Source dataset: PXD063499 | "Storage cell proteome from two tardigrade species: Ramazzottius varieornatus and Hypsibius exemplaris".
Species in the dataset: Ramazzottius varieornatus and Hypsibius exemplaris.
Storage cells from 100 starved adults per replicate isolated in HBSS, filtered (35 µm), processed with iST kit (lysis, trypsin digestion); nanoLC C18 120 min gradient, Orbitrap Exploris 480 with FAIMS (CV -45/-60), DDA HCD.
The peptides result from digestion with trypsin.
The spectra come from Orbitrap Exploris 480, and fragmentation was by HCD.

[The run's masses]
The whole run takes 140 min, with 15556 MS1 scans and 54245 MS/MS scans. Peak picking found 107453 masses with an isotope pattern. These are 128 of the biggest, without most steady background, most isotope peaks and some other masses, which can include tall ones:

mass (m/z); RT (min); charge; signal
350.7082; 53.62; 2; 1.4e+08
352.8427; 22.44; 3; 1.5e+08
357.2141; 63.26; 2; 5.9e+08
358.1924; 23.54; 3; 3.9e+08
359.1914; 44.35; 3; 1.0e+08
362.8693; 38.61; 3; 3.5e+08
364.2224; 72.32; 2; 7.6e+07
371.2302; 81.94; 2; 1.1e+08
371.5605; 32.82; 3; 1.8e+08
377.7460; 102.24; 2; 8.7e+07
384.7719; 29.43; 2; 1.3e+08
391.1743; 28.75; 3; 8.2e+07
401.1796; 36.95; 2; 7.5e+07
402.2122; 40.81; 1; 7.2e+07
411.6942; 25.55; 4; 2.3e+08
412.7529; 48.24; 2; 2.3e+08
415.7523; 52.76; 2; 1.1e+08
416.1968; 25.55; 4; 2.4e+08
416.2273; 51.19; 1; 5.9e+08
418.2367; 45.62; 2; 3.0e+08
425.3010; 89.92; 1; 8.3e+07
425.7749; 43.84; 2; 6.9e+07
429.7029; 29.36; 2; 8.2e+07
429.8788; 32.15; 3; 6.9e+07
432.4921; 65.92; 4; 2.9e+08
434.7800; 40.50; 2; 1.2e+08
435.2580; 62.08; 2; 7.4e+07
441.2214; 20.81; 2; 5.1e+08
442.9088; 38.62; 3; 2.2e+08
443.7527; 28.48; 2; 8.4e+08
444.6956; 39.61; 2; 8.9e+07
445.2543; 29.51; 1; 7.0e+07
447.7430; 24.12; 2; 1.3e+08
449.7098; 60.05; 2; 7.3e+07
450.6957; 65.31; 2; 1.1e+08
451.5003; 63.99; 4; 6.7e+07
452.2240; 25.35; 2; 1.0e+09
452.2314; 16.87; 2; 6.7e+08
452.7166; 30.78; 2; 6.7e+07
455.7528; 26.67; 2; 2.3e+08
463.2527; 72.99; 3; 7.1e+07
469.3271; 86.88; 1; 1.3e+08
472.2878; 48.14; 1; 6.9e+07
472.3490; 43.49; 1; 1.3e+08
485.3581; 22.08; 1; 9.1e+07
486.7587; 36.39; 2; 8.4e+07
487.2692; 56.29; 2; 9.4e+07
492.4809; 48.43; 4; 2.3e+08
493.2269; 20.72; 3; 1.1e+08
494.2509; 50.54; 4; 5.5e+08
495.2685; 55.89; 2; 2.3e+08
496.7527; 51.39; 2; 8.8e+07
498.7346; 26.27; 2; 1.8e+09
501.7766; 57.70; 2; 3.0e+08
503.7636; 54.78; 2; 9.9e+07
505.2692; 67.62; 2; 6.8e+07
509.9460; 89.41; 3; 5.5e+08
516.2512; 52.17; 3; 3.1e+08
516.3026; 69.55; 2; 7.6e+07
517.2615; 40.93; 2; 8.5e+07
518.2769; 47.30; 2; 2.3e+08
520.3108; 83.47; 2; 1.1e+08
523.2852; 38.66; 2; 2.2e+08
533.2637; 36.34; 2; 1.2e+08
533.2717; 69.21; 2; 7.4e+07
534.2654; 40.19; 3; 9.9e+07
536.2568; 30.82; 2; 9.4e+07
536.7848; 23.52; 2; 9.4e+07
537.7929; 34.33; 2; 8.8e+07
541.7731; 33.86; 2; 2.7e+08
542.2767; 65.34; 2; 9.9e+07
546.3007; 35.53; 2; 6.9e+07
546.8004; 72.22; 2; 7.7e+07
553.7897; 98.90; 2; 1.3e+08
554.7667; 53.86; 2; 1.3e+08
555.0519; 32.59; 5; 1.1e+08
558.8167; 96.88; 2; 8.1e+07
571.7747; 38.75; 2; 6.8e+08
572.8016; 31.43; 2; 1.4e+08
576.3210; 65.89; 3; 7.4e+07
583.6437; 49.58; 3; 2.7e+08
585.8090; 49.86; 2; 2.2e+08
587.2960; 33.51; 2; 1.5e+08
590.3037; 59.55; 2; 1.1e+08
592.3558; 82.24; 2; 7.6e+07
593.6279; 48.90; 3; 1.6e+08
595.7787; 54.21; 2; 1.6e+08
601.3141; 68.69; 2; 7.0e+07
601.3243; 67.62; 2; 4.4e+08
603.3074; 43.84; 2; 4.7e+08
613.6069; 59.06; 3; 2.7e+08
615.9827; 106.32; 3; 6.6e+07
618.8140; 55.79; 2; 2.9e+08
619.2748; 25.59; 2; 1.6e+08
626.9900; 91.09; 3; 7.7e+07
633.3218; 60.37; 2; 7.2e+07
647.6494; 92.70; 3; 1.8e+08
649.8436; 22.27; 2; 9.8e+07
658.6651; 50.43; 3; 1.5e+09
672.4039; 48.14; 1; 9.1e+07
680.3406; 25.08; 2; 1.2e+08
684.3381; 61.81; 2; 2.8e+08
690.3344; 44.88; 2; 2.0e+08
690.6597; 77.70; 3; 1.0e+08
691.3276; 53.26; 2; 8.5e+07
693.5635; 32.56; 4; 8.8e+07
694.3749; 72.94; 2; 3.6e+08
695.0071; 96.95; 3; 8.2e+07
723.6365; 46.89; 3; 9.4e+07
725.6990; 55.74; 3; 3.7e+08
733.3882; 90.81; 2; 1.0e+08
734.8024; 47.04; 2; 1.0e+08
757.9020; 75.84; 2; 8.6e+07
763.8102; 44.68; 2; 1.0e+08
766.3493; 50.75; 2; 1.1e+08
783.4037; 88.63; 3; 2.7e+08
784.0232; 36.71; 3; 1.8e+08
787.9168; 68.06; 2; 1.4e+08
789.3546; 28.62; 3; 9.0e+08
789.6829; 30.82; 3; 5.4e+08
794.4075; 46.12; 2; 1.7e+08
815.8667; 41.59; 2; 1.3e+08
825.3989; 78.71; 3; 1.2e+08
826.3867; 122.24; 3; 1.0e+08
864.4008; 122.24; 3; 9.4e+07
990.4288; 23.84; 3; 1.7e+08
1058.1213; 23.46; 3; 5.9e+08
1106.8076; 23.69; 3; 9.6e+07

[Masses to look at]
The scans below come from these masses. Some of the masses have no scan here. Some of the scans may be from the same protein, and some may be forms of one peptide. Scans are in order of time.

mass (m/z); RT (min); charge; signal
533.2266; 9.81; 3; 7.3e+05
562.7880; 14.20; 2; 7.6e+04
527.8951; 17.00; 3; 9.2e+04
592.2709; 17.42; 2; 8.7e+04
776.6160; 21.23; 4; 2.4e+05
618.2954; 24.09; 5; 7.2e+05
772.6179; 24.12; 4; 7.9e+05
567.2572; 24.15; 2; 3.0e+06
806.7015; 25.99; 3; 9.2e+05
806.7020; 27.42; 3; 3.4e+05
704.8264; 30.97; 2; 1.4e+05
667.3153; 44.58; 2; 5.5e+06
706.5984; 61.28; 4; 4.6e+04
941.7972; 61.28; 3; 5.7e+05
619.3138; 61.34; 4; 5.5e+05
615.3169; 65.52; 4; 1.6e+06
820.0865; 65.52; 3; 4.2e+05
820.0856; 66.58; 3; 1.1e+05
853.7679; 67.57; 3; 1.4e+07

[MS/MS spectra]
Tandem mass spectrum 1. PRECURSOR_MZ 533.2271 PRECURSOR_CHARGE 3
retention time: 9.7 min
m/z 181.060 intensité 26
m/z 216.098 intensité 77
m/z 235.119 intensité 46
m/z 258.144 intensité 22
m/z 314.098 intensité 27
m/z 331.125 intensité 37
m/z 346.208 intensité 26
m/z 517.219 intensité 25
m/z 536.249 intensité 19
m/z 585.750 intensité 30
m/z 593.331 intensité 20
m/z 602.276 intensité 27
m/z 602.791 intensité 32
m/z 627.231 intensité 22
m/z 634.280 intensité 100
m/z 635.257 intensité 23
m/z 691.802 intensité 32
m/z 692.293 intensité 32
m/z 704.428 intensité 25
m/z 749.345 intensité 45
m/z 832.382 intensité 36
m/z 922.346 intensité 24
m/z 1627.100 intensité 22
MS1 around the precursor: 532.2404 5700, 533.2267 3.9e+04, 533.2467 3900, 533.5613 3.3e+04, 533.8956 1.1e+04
Possible identities: {"SQDPHHM(ox)GSSGDAQK": "fairly high"}
Source protein: Uncharacterized protein (RvY_00942-1, A0A1D1UEJ7)
Peak assignments:
b_2+	216.098
internal-PH	235.119
y_2-NH3+	258.144
b_3-NH3+	314.098
b_3+	331.125
y_3+	346.208
y_10++	517.219
y_11++	585.750
y_12-CH4SO++	602.276
y_12++	634.280
y_13++	691.802
y_8+	749.345
y_9-CH4SO+	832.382

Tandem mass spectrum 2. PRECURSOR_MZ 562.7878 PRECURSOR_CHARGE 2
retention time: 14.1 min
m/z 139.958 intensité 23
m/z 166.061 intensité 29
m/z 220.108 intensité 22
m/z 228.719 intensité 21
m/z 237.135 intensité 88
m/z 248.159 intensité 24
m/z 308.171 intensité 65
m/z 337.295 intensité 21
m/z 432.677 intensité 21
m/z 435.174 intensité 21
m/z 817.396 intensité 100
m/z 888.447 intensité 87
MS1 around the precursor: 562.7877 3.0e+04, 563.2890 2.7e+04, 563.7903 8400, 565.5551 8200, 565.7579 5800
Possible identities: {"VHAPGATQDTK": "medium"}
Source protein: Uncharacterized protein (RvY_00942-1, A0A1D1UEJ7), if the peptide is right
Peak assignments:
b_2+	237.135
y_2+	248.159
b_3+	308.171
y_8+	817.396
y_9+	888.447

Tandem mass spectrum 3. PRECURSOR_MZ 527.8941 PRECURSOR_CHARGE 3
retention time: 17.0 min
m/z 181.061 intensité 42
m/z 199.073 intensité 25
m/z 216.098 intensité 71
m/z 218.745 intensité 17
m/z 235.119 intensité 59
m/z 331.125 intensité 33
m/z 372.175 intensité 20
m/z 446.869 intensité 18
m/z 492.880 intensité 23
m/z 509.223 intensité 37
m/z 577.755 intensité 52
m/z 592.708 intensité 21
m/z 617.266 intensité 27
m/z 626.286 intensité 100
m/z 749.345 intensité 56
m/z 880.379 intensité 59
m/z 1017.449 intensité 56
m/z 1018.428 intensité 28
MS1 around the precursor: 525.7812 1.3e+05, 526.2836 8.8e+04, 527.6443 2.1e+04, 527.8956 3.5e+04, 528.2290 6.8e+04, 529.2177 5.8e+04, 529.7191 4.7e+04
Relative to scan 1, this peptide measures about 16.00 Da lighter. The peaks in common include scan 1's b_2+, b_3+ and y_8+. Shifted by that mass, divided by the ion's charge: that scan's y_10++ to 509.223, y_11++ to 577.755, y_12++ to 626.286.
Possible identities: {"SQDPHHMGSSGDAQK": "fairly high"}
Source protein: Uncharacterized protein (RvY_00942-1, A0A1D1UEJ7)
Peak assignments:
b_2-NH3+	199.073
b_2+	216.098
internal-PH	235.119
b_3+	331.125
y_10++	509.223
y_11++	577.755
y_12-H2O++	617.266
y_12++	626.286
y_8+	749.345
y_9+	880.379
y_10+	1017.449

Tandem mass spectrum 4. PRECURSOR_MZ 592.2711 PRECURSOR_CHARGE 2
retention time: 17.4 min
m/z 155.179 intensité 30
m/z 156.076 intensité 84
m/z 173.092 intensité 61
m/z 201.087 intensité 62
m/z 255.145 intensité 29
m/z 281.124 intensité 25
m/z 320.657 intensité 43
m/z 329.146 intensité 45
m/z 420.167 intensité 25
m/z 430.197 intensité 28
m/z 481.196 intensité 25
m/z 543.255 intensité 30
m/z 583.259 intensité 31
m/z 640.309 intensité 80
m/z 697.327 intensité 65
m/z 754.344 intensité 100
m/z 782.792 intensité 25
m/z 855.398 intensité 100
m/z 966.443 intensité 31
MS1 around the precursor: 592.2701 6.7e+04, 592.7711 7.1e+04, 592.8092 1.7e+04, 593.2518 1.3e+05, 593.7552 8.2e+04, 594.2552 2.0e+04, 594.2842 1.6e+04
Possible identities: {"AEQTGGPGGSSVH": "high"}
Source protein: Uncharacterized protein (RvY_00942-1, A0A1D1UEJ7)
Peak assignments:
y_1+	156.076
a_2+	173.092
b_2+	201.087
y_2+	255.145
y_7++	320.657
b_3+	329.146
b_4+	430.197
y_6+	543.255
precursor-H2O++	583.259
y_7+	640.309
y_8+	697.327
y_9+	754.344
y_10+	855.398
y_11-NH3+	966.443

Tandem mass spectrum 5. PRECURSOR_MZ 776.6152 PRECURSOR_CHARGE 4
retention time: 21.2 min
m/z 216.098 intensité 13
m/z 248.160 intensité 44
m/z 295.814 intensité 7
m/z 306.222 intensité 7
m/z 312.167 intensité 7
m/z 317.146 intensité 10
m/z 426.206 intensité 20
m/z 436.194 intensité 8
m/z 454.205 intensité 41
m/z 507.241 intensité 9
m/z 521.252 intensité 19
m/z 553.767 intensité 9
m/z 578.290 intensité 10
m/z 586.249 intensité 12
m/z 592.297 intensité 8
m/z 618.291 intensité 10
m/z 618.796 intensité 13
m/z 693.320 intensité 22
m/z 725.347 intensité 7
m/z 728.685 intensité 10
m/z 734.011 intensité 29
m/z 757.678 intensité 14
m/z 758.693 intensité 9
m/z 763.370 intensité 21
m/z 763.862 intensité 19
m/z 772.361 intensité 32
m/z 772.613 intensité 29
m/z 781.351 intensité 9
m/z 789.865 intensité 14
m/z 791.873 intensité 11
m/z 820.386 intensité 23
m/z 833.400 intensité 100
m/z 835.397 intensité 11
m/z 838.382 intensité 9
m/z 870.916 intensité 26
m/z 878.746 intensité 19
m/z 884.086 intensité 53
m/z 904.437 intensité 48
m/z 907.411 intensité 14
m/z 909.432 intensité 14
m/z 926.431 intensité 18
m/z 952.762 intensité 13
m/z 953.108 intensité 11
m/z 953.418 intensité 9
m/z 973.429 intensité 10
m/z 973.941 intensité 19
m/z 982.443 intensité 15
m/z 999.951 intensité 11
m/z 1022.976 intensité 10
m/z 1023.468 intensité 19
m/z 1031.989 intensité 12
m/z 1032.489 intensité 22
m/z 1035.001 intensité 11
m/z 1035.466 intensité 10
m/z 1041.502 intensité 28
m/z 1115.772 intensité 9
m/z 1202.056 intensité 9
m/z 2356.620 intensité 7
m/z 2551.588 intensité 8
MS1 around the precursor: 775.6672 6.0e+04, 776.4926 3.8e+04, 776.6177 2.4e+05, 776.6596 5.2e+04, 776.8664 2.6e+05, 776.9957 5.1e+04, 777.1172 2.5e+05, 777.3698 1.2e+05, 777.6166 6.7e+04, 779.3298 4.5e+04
Possible identities: {"TNTHPGNANKAEQTGGPGGSSVHAP(ox)GATQDTK": "medium"}
Source protein: Uncharacterized protein (RvY_00942-1, A0A1D1UEJ7), if the peptide is right
Peak assignments:
b_2+	216.098
y_2+	248.160
b_3+	317.146
a_4+	426.206
b_4-H2O+	436.194
b_4+	454.205
y_10++	521.252
b_11++	553.767
internal-P(ox)GATQD	586.249
y_5+	592.297
b_12++	618.291
b_12++ isotope	618.796
b_23+++	734.011
b_24+++	757.678
y_16++	763.370
precursor-NH3++++	772.361
precursor-NH3++++ isotope	772.613
b_16-NH3++	781.351
b_16++	789.865
y_17++	791.873
y_18++	820.386
y_8+	833.400
b_17++	838.382
y_19++	870.916
y_28+++	884.086
y_9+	904.437
b_9+	907.411
y_20-NH3++	926.431
b_30+++	952.762
b_21-H2O++	973.429
b_21-NH3++	973.941
b_21++	982.443
b_22-H2O++	1022.976
y_10-H2O+	1023.468
b_22++	1031.989
b_22++ isotope	1032.489
y_10+	1041.502

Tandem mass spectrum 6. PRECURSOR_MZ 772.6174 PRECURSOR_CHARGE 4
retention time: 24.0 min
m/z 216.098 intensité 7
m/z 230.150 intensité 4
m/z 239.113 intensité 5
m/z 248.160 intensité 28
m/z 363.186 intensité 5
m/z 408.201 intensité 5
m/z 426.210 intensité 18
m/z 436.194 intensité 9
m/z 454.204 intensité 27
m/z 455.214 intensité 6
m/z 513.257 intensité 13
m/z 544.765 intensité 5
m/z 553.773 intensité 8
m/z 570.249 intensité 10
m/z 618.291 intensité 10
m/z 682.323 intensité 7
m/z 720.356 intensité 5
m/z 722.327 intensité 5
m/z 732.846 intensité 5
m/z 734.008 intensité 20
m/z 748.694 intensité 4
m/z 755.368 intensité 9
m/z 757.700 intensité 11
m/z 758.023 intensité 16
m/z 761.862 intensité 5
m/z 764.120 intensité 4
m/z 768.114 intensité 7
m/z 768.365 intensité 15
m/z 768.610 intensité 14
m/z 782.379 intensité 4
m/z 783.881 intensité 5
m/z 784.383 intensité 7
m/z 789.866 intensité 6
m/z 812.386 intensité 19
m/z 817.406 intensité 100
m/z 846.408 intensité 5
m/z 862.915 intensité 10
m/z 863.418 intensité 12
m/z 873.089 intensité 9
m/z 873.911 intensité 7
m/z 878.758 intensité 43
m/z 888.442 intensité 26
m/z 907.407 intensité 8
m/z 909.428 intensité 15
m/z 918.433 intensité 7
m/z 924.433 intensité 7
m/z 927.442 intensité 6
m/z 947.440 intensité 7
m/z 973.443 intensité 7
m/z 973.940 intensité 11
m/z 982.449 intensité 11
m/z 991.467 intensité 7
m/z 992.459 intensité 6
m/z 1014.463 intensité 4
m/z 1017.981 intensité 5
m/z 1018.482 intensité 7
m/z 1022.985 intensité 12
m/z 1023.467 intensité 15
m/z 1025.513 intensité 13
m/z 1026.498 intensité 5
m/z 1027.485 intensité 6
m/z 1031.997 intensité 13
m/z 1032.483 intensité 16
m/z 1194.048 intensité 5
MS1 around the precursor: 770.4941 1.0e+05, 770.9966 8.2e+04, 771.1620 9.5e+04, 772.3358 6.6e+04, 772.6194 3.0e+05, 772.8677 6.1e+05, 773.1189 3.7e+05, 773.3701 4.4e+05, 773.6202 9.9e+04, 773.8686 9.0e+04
Possible identities: {"TNTHPGNANKAEQTGGPGGSSVHAPGATQDTK": "high"}
Source protein: Uncharacterized protein (RvY_00942-1, A0A1D1UEJ7)
Peak assignments:
b_2+	216.098
y_2-H2O+	230.150
internal-TH	239.113
y_2+	248.160
y_3+	363.186
a_4+	426.210
b_4-H2O+	436.194
b_4+	454.204
b_13+++	455.214
y_10++	513.257
b_11-H2O++	544.765
b_11++	553.773
internal-PGATQD	570.249
b_12++	618.291
b_13++	682.323
y_7+	720.356
b_7+	722.327
b_14++	732.846
b_23+++	734.008
y_16++	755.368
b_24+++	757.700
precursor-H2O++++	768.114
precursor-NH3++++	768.365
precursor-NH3++++ isotope	768.610
y_17++	783.881
y_17++ isotope	784.383
b_16++	789.866
y_18++	812.386
y_8+	817.406
y_27+++	846.408
y_19++	862.915
y_19++ isotope	863.418
y_28+++	878.758
y_9+	888.442
b_9+	907.407
y_20-NH3++	918.433
y_29+++	924.433
b_30+++	947.440
b_21-H2O++	973.443
b_21-NH3++	973.940
b_21++	982.449
y_21++	991.467
y_22-H2O++	1017.981
b_10-NH3+	1018.482
b_22-H2O++	1022.985
b_22-NH3++	1023.467
y_10+	1025.513
b_22++	1031.997

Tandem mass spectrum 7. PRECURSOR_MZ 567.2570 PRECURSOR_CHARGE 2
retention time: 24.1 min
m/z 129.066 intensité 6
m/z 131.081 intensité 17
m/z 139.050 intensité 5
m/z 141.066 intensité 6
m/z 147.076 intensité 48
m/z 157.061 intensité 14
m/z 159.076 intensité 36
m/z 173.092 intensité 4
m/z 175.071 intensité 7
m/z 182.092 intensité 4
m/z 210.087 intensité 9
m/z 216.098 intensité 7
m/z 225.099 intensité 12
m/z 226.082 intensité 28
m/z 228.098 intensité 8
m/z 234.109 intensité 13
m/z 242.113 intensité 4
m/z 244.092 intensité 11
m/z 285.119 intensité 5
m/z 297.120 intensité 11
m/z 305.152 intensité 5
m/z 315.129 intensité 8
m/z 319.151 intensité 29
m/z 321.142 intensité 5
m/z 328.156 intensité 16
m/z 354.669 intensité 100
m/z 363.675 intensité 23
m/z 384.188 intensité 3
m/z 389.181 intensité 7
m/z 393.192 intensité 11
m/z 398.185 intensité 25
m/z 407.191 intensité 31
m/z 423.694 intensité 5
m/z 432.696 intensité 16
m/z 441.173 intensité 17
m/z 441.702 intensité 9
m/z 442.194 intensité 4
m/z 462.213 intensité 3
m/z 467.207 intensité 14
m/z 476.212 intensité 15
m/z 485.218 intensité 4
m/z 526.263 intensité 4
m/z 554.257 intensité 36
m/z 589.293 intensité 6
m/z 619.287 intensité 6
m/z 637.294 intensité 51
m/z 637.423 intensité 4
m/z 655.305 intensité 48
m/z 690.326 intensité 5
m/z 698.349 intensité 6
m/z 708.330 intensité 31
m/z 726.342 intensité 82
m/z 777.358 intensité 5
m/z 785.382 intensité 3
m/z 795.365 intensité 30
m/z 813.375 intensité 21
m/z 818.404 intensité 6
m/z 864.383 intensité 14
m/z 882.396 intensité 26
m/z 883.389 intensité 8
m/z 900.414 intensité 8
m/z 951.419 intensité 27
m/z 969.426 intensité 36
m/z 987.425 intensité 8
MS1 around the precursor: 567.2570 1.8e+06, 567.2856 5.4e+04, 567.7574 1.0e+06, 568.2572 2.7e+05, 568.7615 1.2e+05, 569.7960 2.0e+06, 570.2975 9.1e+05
Possible identities: {"HSTDLTASSSAG": "high"}
Source protein: Uncharacterized protein (RvY_00942-1, A0A1D1UEJ7)
Peak assignments:
y_2-H2O+	129.066
internal-AS-CO	131.081
internal-AS-H2O	141.066
y_2+	147.076
internal-SS-H2O	157.061
internal-AS	159.076
internal-TA	173.092
internal-SS	175.071
y_3-H2O+	216.098
b_2+	225.099
y_3+	234.109
b_6-H2O++	319.151
y_4+	321.142
b_6++	328.156
b_7-H2O++	354.669
b_7++	363.675
b_8-H2O++	398.185
b_8++	407.191
b_4+	441.173
b_9-H2O++	441.702
b_10-H2O++	485.218
a_5+	526.263
b_5+	554.257
b_6-H2O+	637.294
b_6+	655.305
a_7+	698.349
b_7-H2O+	708.330
b_7+	726.342
a_8+	785.382
b_8-H2O+	795.365
b_8+	813.375
b_9-H2O+	882.396
b_9+	900.414
b_10-H2O+	969.426

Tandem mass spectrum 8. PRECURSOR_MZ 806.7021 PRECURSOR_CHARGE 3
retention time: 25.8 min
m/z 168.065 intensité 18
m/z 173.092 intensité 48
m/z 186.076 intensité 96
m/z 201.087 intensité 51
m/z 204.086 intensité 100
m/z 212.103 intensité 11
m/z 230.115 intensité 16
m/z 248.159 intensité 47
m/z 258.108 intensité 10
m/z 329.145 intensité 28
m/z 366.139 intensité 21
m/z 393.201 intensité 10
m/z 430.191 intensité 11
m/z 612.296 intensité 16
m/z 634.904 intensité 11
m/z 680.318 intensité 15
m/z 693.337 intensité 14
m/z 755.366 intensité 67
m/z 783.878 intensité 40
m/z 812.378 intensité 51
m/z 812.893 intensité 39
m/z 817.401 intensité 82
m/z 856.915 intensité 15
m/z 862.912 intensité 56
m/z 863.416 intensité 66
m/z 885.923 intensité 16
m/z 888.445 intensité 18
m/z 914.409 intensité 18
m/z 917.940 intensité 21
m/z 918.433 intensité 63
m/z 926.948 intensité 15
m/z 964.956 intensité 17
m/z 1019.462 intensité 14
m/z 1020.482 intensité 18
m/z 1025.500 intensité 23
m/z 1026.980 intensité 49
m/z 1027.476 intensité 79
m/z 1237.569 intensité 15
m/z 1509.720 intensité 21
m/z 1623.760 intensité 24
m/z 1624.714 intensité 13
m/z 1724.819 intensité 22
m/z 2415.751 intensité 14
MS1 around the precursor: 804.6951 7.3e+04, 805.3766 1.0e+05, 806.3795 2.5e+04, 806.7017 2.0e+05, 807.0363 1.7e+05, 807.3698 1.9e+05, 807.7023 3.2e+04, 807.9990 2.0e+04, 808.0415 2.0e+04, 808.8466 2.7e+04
Possible identities: {"AEQTGGPGGSSVHAPGATQDTK and O-linked sugar of composition HexNAc1Hex1 (+365.132 Da), position not fixed by the fragments": "fairly high"}
Source protein: Uncharacterized protein (RvY_00942-1, A0A1D1UEJ7)
Peak assignments:
oxonium HexNAc-2H2O	168.065
a_2+	173.092
oxonium HexNAc-H2O	186.076
b_2+	201.087
oxonium HexNAc	204.086
internal-GGP	212.103
internal-QT	230.115
y_2+	248.159
internal-EQ	258.108
b_3+	329.145
oxonium HexHexNAc	366.139
b_4+	430.191
y_16++	755.366
y_17++	783.878
y_18++	812.378
y_8+	817.401
y_19++	862.912
y_19++ isotope	863.416
y_9+	888.445
y_20-H2O++	917.940
y_20-NH3++	918.433
y_20++	926.948
y_10+	1025.500
Y0++	1026.980
Y0++ isotope	1027.476
y_16+	1509.720
y_18+	1623.760
y_19+	1724.819

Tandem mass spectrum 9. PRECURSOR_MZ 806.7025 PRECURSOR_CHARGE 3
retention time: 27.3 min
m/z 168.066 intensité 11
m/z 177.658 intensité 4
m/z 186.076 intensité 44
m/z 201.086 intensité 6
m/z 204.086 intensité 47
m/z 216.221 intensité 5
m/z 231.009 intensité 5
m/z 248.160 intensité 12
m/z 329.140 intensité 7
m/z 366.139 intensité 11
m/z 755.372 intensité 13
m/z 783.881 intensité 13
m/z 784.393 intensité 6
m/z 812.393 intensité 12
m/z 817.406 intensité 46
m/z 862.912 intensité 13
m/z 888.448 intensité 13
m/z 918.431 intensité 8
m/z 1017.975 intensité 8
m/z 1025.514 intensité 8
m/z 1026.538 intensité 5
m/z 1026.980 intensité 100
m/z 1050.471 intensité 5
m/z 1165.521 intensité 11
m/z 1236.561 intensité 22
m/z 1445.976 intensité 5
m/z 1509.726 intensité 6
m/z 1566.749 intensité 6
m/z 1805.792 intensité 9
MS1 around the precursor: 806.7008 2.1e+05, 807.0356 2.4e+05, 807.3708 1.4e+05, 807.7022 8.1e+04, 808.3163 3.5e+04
Possible identities: {"AEQTGGPGGSSVHAPGATQDTK + O-linked sugar of composition HexNAc1Hex1 (+365.132 Da) (site open)": "fairly high"}
Source protein: Uncharacterized protein (RvY_00942-1, A0A1D1UEJ7)
Peak assignments:
oxonium HexNAc-2H2O	168.066
oxonium HexNAc-H2O	186.076
b_2+	201.086
oxonium HexNAc	204.086
y_2+	248.160
b_3+	329.140
oxonium HexHexNAc	366.139
y_16++	755.372
y_17++	783.881
y_18++	812.393
y_8+	817.406
y_19++	862.912
y_9+	888.448
y_20-NH3++	918.431
y_10+	1025.514
Y0++	1026.980
b_13+	1165.521
b_14+	1236.561
y_16+	1509.726
y_17+	1566.749
b_20+	1805.792

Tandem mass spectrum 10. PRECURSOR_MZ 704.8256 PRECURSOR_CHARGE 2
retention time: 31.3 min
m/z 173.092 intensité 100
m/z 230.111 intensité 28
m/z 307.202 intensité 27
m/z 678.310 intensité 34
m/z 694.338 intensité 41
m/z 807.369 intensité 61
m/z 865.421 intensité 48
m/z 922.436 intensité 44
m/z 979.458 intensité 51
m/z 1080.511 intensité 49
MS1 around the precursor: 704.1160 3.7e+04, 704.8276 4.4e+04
Against scan 4, this peptide measures about 225.11 Da heavier. Shifted by that mass: that scan's y_7+ to 865.421 (y_10+ here), y_8+ to 922.436 (y_11+ here), y_9+ to 979.458 (y_12+ here), y_10+ to 1080.511 (y_13+ here).
Possible identities: {"AEQTGGPGGSSVHAPG": "fairly high"}
Source protein: Uncharacterized protein (RvY_00942-1, A0A1D1UEJ7)
Peak assignments:
y_2+	173.092
y_10+	865.421
y_11+	922.436
y_12+	979.458
y_13+	1080.511

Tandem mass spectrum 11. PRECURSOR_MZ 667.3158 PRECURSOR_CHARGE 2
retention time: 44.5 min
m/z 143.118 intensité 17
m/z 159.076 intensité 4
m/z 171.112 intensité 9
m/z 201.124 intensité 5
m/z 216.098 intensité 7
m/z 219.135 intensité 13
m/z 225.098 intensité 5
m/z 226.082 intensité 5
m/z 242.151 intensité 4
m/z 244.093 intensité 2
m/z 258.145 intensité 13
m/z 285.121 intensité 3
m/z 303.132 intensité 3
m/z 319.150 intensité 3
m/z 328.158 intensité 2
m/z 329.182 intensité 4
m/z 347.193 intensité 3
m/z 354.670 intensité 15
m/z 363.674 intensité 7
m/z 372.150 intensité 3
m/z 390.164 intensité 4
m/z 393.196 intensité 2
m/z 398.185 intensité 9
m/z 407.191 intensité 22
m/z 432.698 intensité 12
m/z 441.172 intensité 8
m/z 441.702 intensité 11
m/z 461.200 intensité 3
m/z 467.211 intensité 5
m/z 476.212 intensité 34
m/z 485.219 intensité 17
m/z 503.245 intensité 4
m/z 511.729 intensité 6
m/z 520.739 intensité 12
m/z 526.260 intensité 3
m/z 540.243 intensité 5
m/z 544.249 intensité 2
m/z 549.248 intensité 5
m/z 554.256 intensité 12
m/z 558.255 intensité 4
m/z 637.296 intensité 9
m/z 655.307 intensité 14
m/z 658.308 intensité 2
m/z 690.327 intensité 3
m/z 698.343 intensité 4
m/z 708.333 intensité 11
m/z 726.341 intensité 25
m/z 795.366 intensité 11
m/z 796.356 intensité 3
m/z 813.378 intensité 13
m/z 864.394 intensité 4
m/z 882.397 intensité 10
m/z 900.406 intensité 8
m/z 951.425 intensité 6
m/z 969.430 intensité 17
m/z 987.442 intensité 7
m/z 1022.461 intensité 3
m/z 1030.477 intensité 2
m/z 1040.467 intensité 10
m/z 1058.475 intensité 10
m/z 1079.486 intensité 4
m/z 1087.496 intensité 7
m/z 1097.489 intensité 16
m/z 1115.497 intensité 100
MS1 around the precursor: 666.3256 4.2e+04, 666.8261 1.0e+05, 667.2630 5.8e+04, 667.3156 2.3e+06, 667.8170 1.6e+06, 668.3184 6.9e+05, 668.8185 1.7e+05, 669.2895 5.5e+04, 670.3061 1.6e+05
Relative to scan 7, this peptide measures about 200.12 Da heavier. The peaks in common include that scan's b_4+, b_5+, b_6+, b_7+, b_7++, b_8+, b_8++ and b_9+. Moved by the same mass: that scan's y_2+ to 347.193 (y_4+ here).
Possible identities: {"HSTDLTASSSAGLS": "high"}
Source protein: Uncharacterized protein (RvY_00942-1, A0A1D1UEJ7)
Peak assignments:
internal-GL-CO	143.118
internal-AS	159.076
internal-GL	171.112
y_2-H2O+	201.124
internal-SAG	216.098
y_2+	219.135
b_2+	225.098
internal-AGL	242.151
y_3-H2O+	258.145
internal-SSAG	303.132
y_4-H2O+	329.182
y_4+	347.193
b_7-H2O++	354.670
b_7++	363.674
b_8-H2O++	398.185
b_8++	407.191
b_4+	441.172
b_9-H2O++	441.702
b_10-H2O++	485.219
y_6-H2O+	503.245
b_11-H2O++	520.739
a_5+	526.260
b_12-H2O++	549.248
b_5+	554.256
b_12++	558.255
b_6-H2O+	637.296
b_6+	655.307
precursor-H2O++	658.308
a_7+	698.343
b_7-H2O+	708.333
b_7+	726.341
b_8-H2O+	795.366
b_8+	813.378
b_9-H2O+	882.397
b_9+	900.406
b_10-H2O+	969.430
b_10+	987.442
a_11+	1030.477
b_11-H2O+	1040.467
b_11+	1058.475
a_12+	1087.496
b_12-H2O+	1097.489
b_12+	1115.497

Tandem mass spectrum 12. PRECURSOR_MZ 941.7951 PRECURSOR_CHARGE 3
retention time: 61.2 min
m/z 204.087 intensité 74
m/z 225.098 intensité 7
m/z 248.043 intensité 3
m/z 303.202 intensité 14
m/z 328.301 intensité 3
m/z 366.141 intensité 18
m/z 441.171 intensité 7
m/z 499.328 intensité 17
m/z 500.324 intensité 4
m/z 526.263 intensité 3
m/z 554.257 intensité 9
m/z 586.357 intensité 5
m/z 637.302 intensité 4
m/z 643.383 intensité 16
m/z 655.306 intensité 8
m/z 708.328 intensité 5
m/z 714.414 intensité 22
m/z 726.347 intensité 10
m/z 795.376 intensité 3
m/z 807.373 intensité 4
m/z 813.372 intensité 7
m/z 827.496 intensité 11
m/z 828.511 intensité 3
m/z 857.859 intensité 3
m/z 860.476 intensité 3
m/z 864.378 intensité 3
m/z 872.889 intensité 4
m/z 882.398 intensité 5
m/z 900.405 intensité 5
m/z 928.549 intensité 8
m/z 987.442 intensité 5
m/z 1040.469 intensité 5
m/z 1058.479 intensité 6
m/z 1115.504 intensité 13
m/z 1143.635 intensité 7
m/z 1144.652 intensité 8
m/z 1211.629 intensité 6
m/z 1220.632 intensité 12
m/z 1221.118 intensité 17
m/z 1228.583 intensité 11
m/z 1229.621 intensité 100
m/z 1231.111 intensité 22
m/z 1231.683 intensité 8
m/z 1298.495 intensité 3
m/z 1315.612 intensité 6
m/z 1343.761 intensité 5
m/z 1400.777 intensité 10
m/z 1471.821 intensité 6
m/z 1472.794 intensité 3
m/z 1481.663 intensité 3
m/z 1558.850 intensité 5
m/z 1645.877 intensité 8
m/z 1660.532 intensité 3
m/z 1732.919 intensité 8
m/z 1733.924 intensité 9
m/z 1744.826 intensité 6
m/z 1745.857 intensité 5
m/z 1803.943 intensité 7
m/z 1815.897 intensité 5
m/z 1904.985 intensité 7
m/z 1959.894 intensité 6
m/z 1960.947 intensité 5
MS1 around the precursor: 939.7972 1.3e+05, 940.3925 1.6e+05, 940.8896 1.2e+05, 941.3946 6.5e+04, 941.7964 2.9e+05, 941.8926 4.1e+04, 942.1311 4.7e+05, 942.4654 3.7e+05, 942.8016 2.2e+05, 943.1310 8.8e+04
Possible identities: {"HSTDLTASSSAGLSSQTIAGSPVGVK and O-linked sugar of composition HexNAc1Hex1 (+365.132 Da), position not fixed by the fragments": "fairly high"}
Source protein: Uncharacterized protein (RvY_00942-1, A0A1D1UEJ7)
Peak assignments:
oxonium HexNAc	204.087
b_2+	225.098
y_3+	303.202
oxonium HexHexNAc	366.141
b_4+	441.171
y_5+	499.328
a_5+	526.263
b_5+	554.257
y_6+	586.357
b_6-H2O+	637.302
y_7+	643.383
b_6+	655.306
b_7-H2O+	708.328
y_8+	714.414
b_7+	726.347
b_8-H2O+	795.376
b_17-H2O++	807.373
b_8+	813.372
y_9+	827.496
b_9-H2O+	882.398
b_9+	900.405
y_10+	928.549
b_10+	987.442
b_11-H2O+	1040.469
b_11+	1058.479
b_12+	1115.504
y_12+	1143.635
b_13+	1228.583
Y0++	1229.621
b_14+	1315.612
y_14+	1343.761
y_15+	1400.777
y_16+	1471.821
y_17+	1558.850
y_18+	1645.877
y_19+	1732.919
y_19+ isotope	1733.924
b_18+	1744.826
y_20+	1803.943
b_19+	1815.897
y_21+	1904.985
b_21+	1959.894

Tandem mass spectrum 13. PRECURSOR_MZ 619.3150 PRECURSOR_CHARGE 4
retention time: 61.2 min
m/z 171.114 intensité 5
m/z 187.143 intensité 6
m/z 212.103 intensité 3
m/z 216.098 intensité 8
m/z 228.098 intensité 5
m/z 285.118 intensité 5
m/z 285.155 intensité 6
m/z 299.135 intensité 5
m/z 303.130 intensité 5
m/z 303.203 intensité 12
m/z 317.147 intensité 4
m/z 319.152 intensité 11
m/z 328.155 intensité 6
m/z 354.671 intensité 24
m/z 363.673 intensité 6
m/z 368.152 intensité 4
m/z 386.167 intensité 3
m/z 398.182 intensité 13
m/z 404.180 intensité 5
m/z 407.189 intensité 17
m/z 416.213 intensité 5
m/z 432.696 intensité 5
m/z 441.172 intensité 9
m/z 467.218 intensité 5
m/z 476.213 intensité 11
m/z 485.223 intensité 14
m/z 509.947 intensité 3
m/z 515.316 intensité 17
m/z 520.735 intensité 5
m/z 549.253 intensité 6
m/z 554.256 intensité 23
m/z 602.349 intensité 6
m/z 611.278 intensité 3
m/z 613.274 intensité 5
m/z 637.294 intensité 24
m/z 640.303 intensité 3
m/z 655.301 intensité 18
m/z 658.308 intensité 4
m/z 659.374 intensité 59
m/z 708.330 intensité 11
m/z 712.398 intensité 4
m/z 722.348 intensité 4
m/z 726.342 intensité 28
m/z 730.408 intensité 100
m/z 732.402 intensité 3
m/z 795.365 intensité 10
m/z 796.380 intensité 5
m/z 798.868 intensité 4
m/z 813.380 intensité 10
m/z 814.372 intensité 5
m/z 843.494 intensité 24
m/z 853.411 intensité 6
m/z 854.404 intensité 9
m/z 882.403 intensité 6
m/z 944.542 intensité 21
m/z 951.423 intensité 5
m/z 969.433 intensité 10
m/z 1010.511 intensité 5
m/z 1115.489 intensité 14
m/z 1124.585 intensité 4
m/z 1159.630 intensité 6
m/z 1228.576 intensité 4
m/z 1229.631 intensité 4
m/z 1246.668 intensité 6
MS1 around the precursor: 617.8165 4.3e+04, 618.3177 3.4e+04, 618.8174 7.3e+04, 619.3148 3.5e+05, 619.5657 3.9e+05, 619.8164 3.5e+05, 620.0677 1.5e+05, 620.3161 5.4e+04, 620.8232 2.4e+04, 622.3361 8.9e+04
Relative to scan 11, the neutral mass is about 1140.61 Da heavier. The peaks in common include that scan's b_4+, b_5+, b_6+, b_7+, b_7++, b_8+, b_8++ and b_12+.
Possible identities: {"HSTDLTASSSAGLSSQTIAGSP(ox)VGVK": "medium"}
Source protein: Uncharacterized protein (RvY_00942-1, A0A1D1UEJ7), if the peptide is right
Peak assignments:
internal-GL	171.114
internal-SQ	216.098
internal-SSQ-H2O	285.118
internal-SQT-H2O	299.135
internal-SSQ	303.130
y_3+	303.203
internal-SQT	317.147
b_6-H2O++	319.152
b_6++	328.155
b_7-H2O++	354.671
b_7++	363.673
b_8-H2O++	398.182
internal-SSQT	404.180
b_8++	407.189
internal-LSSQ	416.213
b_4+	441.172
b_10-H2O++	485.223
y_5+	515.316
b_11-H2O++	520.735
b_12-H2O++	549.253
b_5+	554.256
y_6+	602.349
b_6-H2O+	637.294
b_6+	655.301
b_14++	658.308
y_7+	659.374
b_7-H2O+	708.330
y_8-H2O+	712.398
b_7+	726.342
y_8+	730.408
b_8-H2O+	795.365
b_8+	813.380
y_9+	843.494
b_9-H2O+	882.403
y_10+	944.542
b_10-H2O+	969.433
b_12+	1115.489
y_12+	1159.630
b_13+	1228.576
y_13-NH3+	1229.631
y_13+	1246.668

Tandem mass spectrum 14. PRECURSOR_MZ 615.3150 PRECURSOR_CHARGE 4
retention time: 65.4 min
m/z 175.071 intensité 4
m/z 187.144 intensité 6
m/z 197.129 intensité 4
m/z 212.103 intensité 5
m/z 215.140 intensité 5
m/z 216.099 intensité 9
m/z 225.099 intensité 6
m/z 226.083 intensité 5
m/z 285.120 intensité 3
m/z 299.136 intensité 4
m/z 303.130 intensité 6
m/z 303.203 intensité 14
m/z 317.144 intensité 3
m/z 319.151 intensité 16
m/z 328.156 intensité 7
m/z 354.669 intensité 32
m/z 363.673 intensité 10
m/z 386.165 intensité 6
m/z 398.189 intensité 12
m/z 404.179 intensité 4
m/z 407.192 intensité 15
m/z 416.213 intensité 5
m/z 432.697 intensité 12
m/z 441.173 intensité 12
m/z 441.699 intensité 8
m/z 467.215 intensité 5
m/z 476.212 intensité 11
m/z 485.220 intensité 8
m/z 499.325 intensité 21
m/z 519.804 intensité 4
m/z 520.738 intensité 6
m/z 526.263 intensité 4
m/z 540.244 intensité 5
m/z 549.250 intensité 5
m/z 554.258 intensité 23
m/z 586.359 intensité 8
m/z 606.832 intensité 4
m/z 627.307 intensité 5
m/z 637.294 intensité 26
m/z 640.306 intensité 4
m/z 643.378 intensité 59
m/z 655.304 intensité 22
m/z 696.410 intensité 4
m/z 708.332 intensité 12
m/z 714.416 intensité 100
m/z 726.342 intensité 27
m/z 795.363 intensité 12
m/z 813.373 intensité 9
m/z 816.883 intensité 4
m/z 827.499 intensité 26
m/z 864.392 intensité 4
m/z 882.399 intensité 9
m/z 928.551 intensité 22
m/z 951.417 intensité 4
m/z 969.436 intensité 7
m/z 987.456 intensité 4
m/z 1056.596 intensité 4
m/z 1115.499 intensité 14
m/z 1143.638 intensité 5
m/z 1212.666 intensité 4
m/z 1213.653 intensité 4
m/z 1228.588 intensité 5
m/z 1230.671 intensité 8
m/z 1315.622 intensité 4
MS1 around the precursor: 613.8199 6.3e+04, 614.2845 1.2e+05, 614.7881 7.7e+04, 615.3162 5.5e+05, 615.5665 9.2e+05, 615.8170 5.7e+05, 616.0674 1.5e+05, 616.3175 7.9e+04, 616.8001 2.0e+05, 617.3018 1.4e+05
Against scan 11, this peptide measures about 1124.61 Da heavier. Recurring here: scan 11's b_4+, b_5+, b_6+, b_7+, b_7++, b_8+, b_8++ and b_12+.
Possible identities: {"HSTDLTASSSAGLSSQTIAGSPVGVK": "high"}
Source protein: Uncharacterized protein (RvY_00942-1, A0A1D1UEJ7)
Peak assignments:
internal-SS	175.071
internal-LT-CO	187.144
internal-PV	197.129
internal-LT	215.140
internal-SQ	216.099
b_2+	225.099
internal-SSQ-H2O	285.120
internal-SQT-H2O	299.136
internal-SSQ	303.130
y_3+	303.203
internal-SQT	317.144
b_6-H2O++	319.151
b_6++	328.156
b_7-H2O++	354.669
b_7++	363.673
b_8-H2O++	398.189
internal-SSQT	404.179
b_8++	407.192
internal-LSSQ	416.213
b_4+	441.173
b_9-H2O++	441.699
b_10-H2O++	485.220
y_5+	499.325
y_11-H2O++	519.804
b_11-H2O++	520.738
a_5+	526.263
b_12-H2O++	549.250
b_5+	554.258
y_6+	586.359
y_13-H2O++	606.832
a_6+	627.307
b_6-H2O+	637.294
y_7+	643.378
b_6+	655.304
y_8-H2O+	696.410
b_7-H2O+	708.332
y_8+	714.416
b_7+	726.342
b_8-H2O+	795.363
b_8+	813.373
y_9+	827.499
b_9-H2O+	882.399
y_10+	928.551
b_10-H2O+	969.436
y_11+	1056.596
b_12+	1115.499
y_12+	1143.638
y_13-H2O+	1212.666
y_13-NH3+	1213.653
b_13+	1228.588
y_13+	1230.671
b_14+	1315.622

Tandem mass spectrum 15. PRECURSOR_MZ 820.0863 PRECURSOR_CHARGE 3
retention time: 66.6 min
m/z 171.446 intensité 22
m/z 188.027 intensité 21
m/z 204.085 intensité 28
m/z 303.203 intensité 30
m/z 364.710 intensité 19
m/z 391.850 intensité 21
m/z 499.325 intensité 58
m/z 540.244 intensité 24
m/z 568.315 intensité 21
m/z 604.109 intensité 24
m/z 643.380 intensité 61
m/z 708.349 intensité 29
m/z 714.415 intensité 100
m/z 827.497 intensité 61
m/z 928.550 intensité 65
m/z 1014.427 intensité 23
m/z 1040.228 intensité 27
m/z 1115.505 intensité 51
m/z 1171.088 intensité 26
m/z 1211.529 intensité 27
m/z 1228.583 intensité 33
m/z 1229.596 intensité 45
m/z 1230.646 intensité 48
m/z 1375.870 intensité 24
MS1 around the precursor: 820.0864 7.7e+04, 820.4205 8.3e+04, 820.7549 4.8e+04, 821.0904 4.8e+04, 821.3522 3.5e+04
Same neutral mass as scan 14, in a different charge state. The peaks in common include that scan's b_12+, b_13+, y_3+, y_5+, y_7+, y_8+, y_9+ and y_10+.
Possible identities: {"HSTDLTASSSAGLSSQTIAGSPVGVK": "fairly high"}
Source protein: Uncharacterized protein (RvY_00942-1, A0A1D1UEJ7)
Peak assignments:
y_3+	303.203
y_5+	499.325
y_7+	643.380
y_8+	714.415
y_9+	827.497
y_10+	928.550
b_12+	1115.505
b_13+	1228.583
b_13+ isotope	1229.596

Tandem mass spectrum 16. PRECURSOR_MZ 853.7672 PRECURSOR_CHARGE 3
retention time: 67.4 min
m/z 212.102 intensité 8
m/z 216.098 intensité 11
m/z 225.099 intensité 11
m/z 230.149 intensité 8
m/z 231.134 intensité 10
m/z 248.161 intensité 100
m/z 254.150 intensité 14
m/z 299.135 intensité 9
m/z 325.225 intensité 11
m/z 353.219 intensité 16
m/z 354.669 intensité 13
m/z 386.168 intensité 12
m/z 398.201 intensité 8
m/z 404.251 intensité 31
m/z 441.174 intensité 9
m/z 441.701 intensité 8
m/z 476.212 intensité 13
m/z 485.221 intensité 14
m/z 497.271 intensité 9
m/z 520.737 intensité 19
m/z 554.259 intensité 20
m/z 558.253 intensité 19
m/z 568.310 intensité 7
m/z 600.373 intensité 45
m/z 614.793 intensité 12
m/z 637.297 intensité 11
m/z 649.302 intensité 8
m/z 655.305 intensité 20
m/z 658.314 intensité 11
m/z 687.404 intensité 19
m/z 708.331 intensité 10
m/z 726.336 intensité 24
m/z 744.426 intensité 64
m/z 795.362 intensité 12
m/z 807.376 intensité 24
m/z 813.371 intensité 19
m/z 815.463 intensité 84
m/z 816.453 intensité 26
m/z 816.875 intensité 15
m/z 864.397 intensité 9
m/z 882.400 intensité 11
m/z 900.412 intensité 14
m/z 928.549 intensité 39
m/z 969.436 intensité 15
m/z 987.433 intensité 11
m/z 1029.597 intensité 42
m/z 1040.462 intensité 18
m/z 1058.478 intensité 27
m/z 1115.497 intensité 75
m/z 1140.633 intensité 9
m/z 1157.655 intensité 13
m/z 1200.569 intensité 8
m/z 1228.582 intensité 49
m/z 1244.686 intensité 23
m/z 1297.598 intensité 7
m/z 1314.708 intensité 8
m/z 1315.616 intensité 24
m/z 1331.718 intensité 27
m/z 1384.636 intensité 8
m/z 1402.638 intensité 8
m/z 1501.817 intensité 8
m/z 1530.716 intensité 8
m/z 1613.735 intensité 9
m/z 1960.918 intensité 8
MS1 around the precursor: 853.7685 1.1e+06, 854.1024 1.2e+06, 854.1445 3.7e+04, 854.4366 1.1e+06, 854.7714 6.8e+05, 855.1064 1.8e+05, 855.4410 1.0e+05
Against scan 15, the neutral mass is about 101.04 Da heavier. Shared peaks include that scan's b_12+ and b_13+. Shifted by that mass: that scan's y_3+ to 404.251 (y_4+ here), y_5+ to 600.373 (y_6+ here), y_7+ to 744.426 (y_8+ here), y_8+ to 815.463 (y_9+ here), y_9+ to 928.549 (y_10+ here).
Possible identities: {"HSTDLTASSSAGLSSQTIAGSPVGVKT": "high"}
Source protein: Uncharacterized protein (RvY_00942-1, A0A1D1UEJ7)
Peak assignments:
internal-SQ	216.098
b_2+	225.099
y_2-H2O+	230.149
y_2-NH3+	231.134
y_2+	248.161
internal-PVG	254.150
internal-PVGV	353.219
b_7-H2O++	354.669
y_4+	404.251
b_4+	441.174
b_9-H2O++	441.701
b_10-H2O++	485.221
b_11-H2O++	520.737
b_5+	554.259
b_12++	558.253
y_6+	600.373
b_13++	614.793
b_6-H2O+	637.297
b_14-H2O++	649.302
b_6+	655.305
b_14++	658.314
y_7+	687.404
b_7-H2O+	708.331
b_7+	726.336
y_8+	744.426
b_8-H2O+	795.362
b_17-H2O++	807.376
b_8+	813.371
y_9+	815.463
b_9-H2O+	882.400
b_9+	900.412
y_10+	928.549
b_10-H2O+	969.436
b_10+	987.433
y_11+	1029.597
b_11-H2O+	1040.462
b_11+	1058.478
b_12+	1115.497
y_12-NH3+	1140.633
y_12+	1157.655
b_13+	1228.582
y_13+	1244.686
b_14-H2O+	1297.598
b_14+	1315.616
y_14+	1331.718
b_15-H2O+	1384.636
b_15+	1402.638
y_16+	1501.817
b_16+	1530.716
b_17-H2O+	1613.735

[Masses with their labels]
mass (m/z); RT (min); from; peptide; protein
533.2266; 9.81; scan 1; SQDPHHM(ox)GSSGDAQK; Uncharacterized protein (A0A1D1UEJ7)
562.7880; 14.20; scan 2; VHAPGATQDTK (uncertain); Uncharacterized protein (A0A1D1UEJ7), if the peptide is right
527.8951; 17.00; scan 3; SQDPHHMGSSGDAQK; Uncharacterized protein (A0A1D1UEJ7)
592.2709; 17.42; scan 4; AEQTGGPGGSSVH; Uncharacterized protein (A0A1D1UEJ7)
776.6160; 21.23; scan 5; TNTHPGNANKAEQTGGPGGSSVHAP(ox)GATQDTK (uncertain); Uncharacterized protein (A0A1D1UEJ7), if the peptide is right
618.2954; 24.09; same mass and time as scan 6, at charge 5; TNTHPGNANKAEQTGGPGGSSVHAPGATQDTK; Uncharacterized protein (A0A1D1UEJ7)
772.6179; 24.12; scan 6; TNTHPGNANKAEQTGGPGGSSVHAPGATQDTK; Uncharacterized protein (A0A1D1UEJ7)
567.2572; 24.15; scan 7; HSTDLTASSSAG; Uncharacterized protein (A0A1D1UEJ7)
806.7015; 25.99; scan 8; AEQTGGPGGSSVHAPGATQDTK with O-linked sugar of composition HexNAc1Hex1 (+365.132 Da); the site is not settled; Uncharacterized protein (A0A1D1UEJ7)
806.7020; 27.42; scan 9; AEQTGGPGGSSVHAPGATQDTK with O-linked sugar of composition HexNAc1Hex1 (+365.132 Da) (unlocalised); Uncharacterized protein (A0A1D1UEJ7)
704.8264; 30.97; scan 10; AEQTGGPGGSSVHAPG; Uncharacterized protein (A0A1D1UEJ7)
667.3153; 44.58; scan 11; HSTDLTASSSAGLS; Uncharacterized protein (A0A1D1UEJ7)
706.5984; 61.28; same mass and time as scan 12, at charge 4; HSTDLTASSSAGLSSQTIAGSPVGVK, carrying O-linked sugar of composition HexNAc1Hex1 (+365.132 Da) at an undetermined site; Uncharacterized protein (A0A1D1UEJ7)
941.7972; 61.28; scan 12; HSTDLTASSSAGLSSQTIAGSPVGVK + O-linked sugar of composition HexNAc1Hex1 (+365.132 Da) (site open); Uncharacterized protein (A0A1D1UEJ7)
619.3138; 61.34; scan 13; HSTDLTASSSAGLSSQTIAGSP(ox)VGVK (uncertain); Uncharacterized protein (A0A1D1UEJ7), if the peptide is right
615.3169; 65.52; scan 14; HSTDLTASSSAGLSSQTIAGSPVGVK; Uncharacterized protein (A0A1D1UEJ7)
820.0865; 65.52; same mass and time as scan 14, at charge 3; HSTDLTASSSAGLSSQTIAGSPVGVK; Uncharacterized protein (A0A1D1UEJ7)
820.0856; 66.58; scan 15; HSTDLTASSSAGLSSQTIAGSPVGVK; Uncharacterized protein (A0A1D1UEJ7)
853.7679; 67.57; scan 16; HSTDLTASSSAGLSSQTIAGSPVGVKT; Uncharacterized protein (A0A1D1UEJ7)

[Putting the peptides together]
- Scans 1, 3, 4, 6, 7, 8, 9, 10, 11, 12, 14, 15 and 16: 9 peptides of Uncharacterized protein (RvY_00942-1, A0A1D1UEJ7). These scans cover residues 130-203 of its 267 residues. Scans 2, 5 and 13 may belong here too.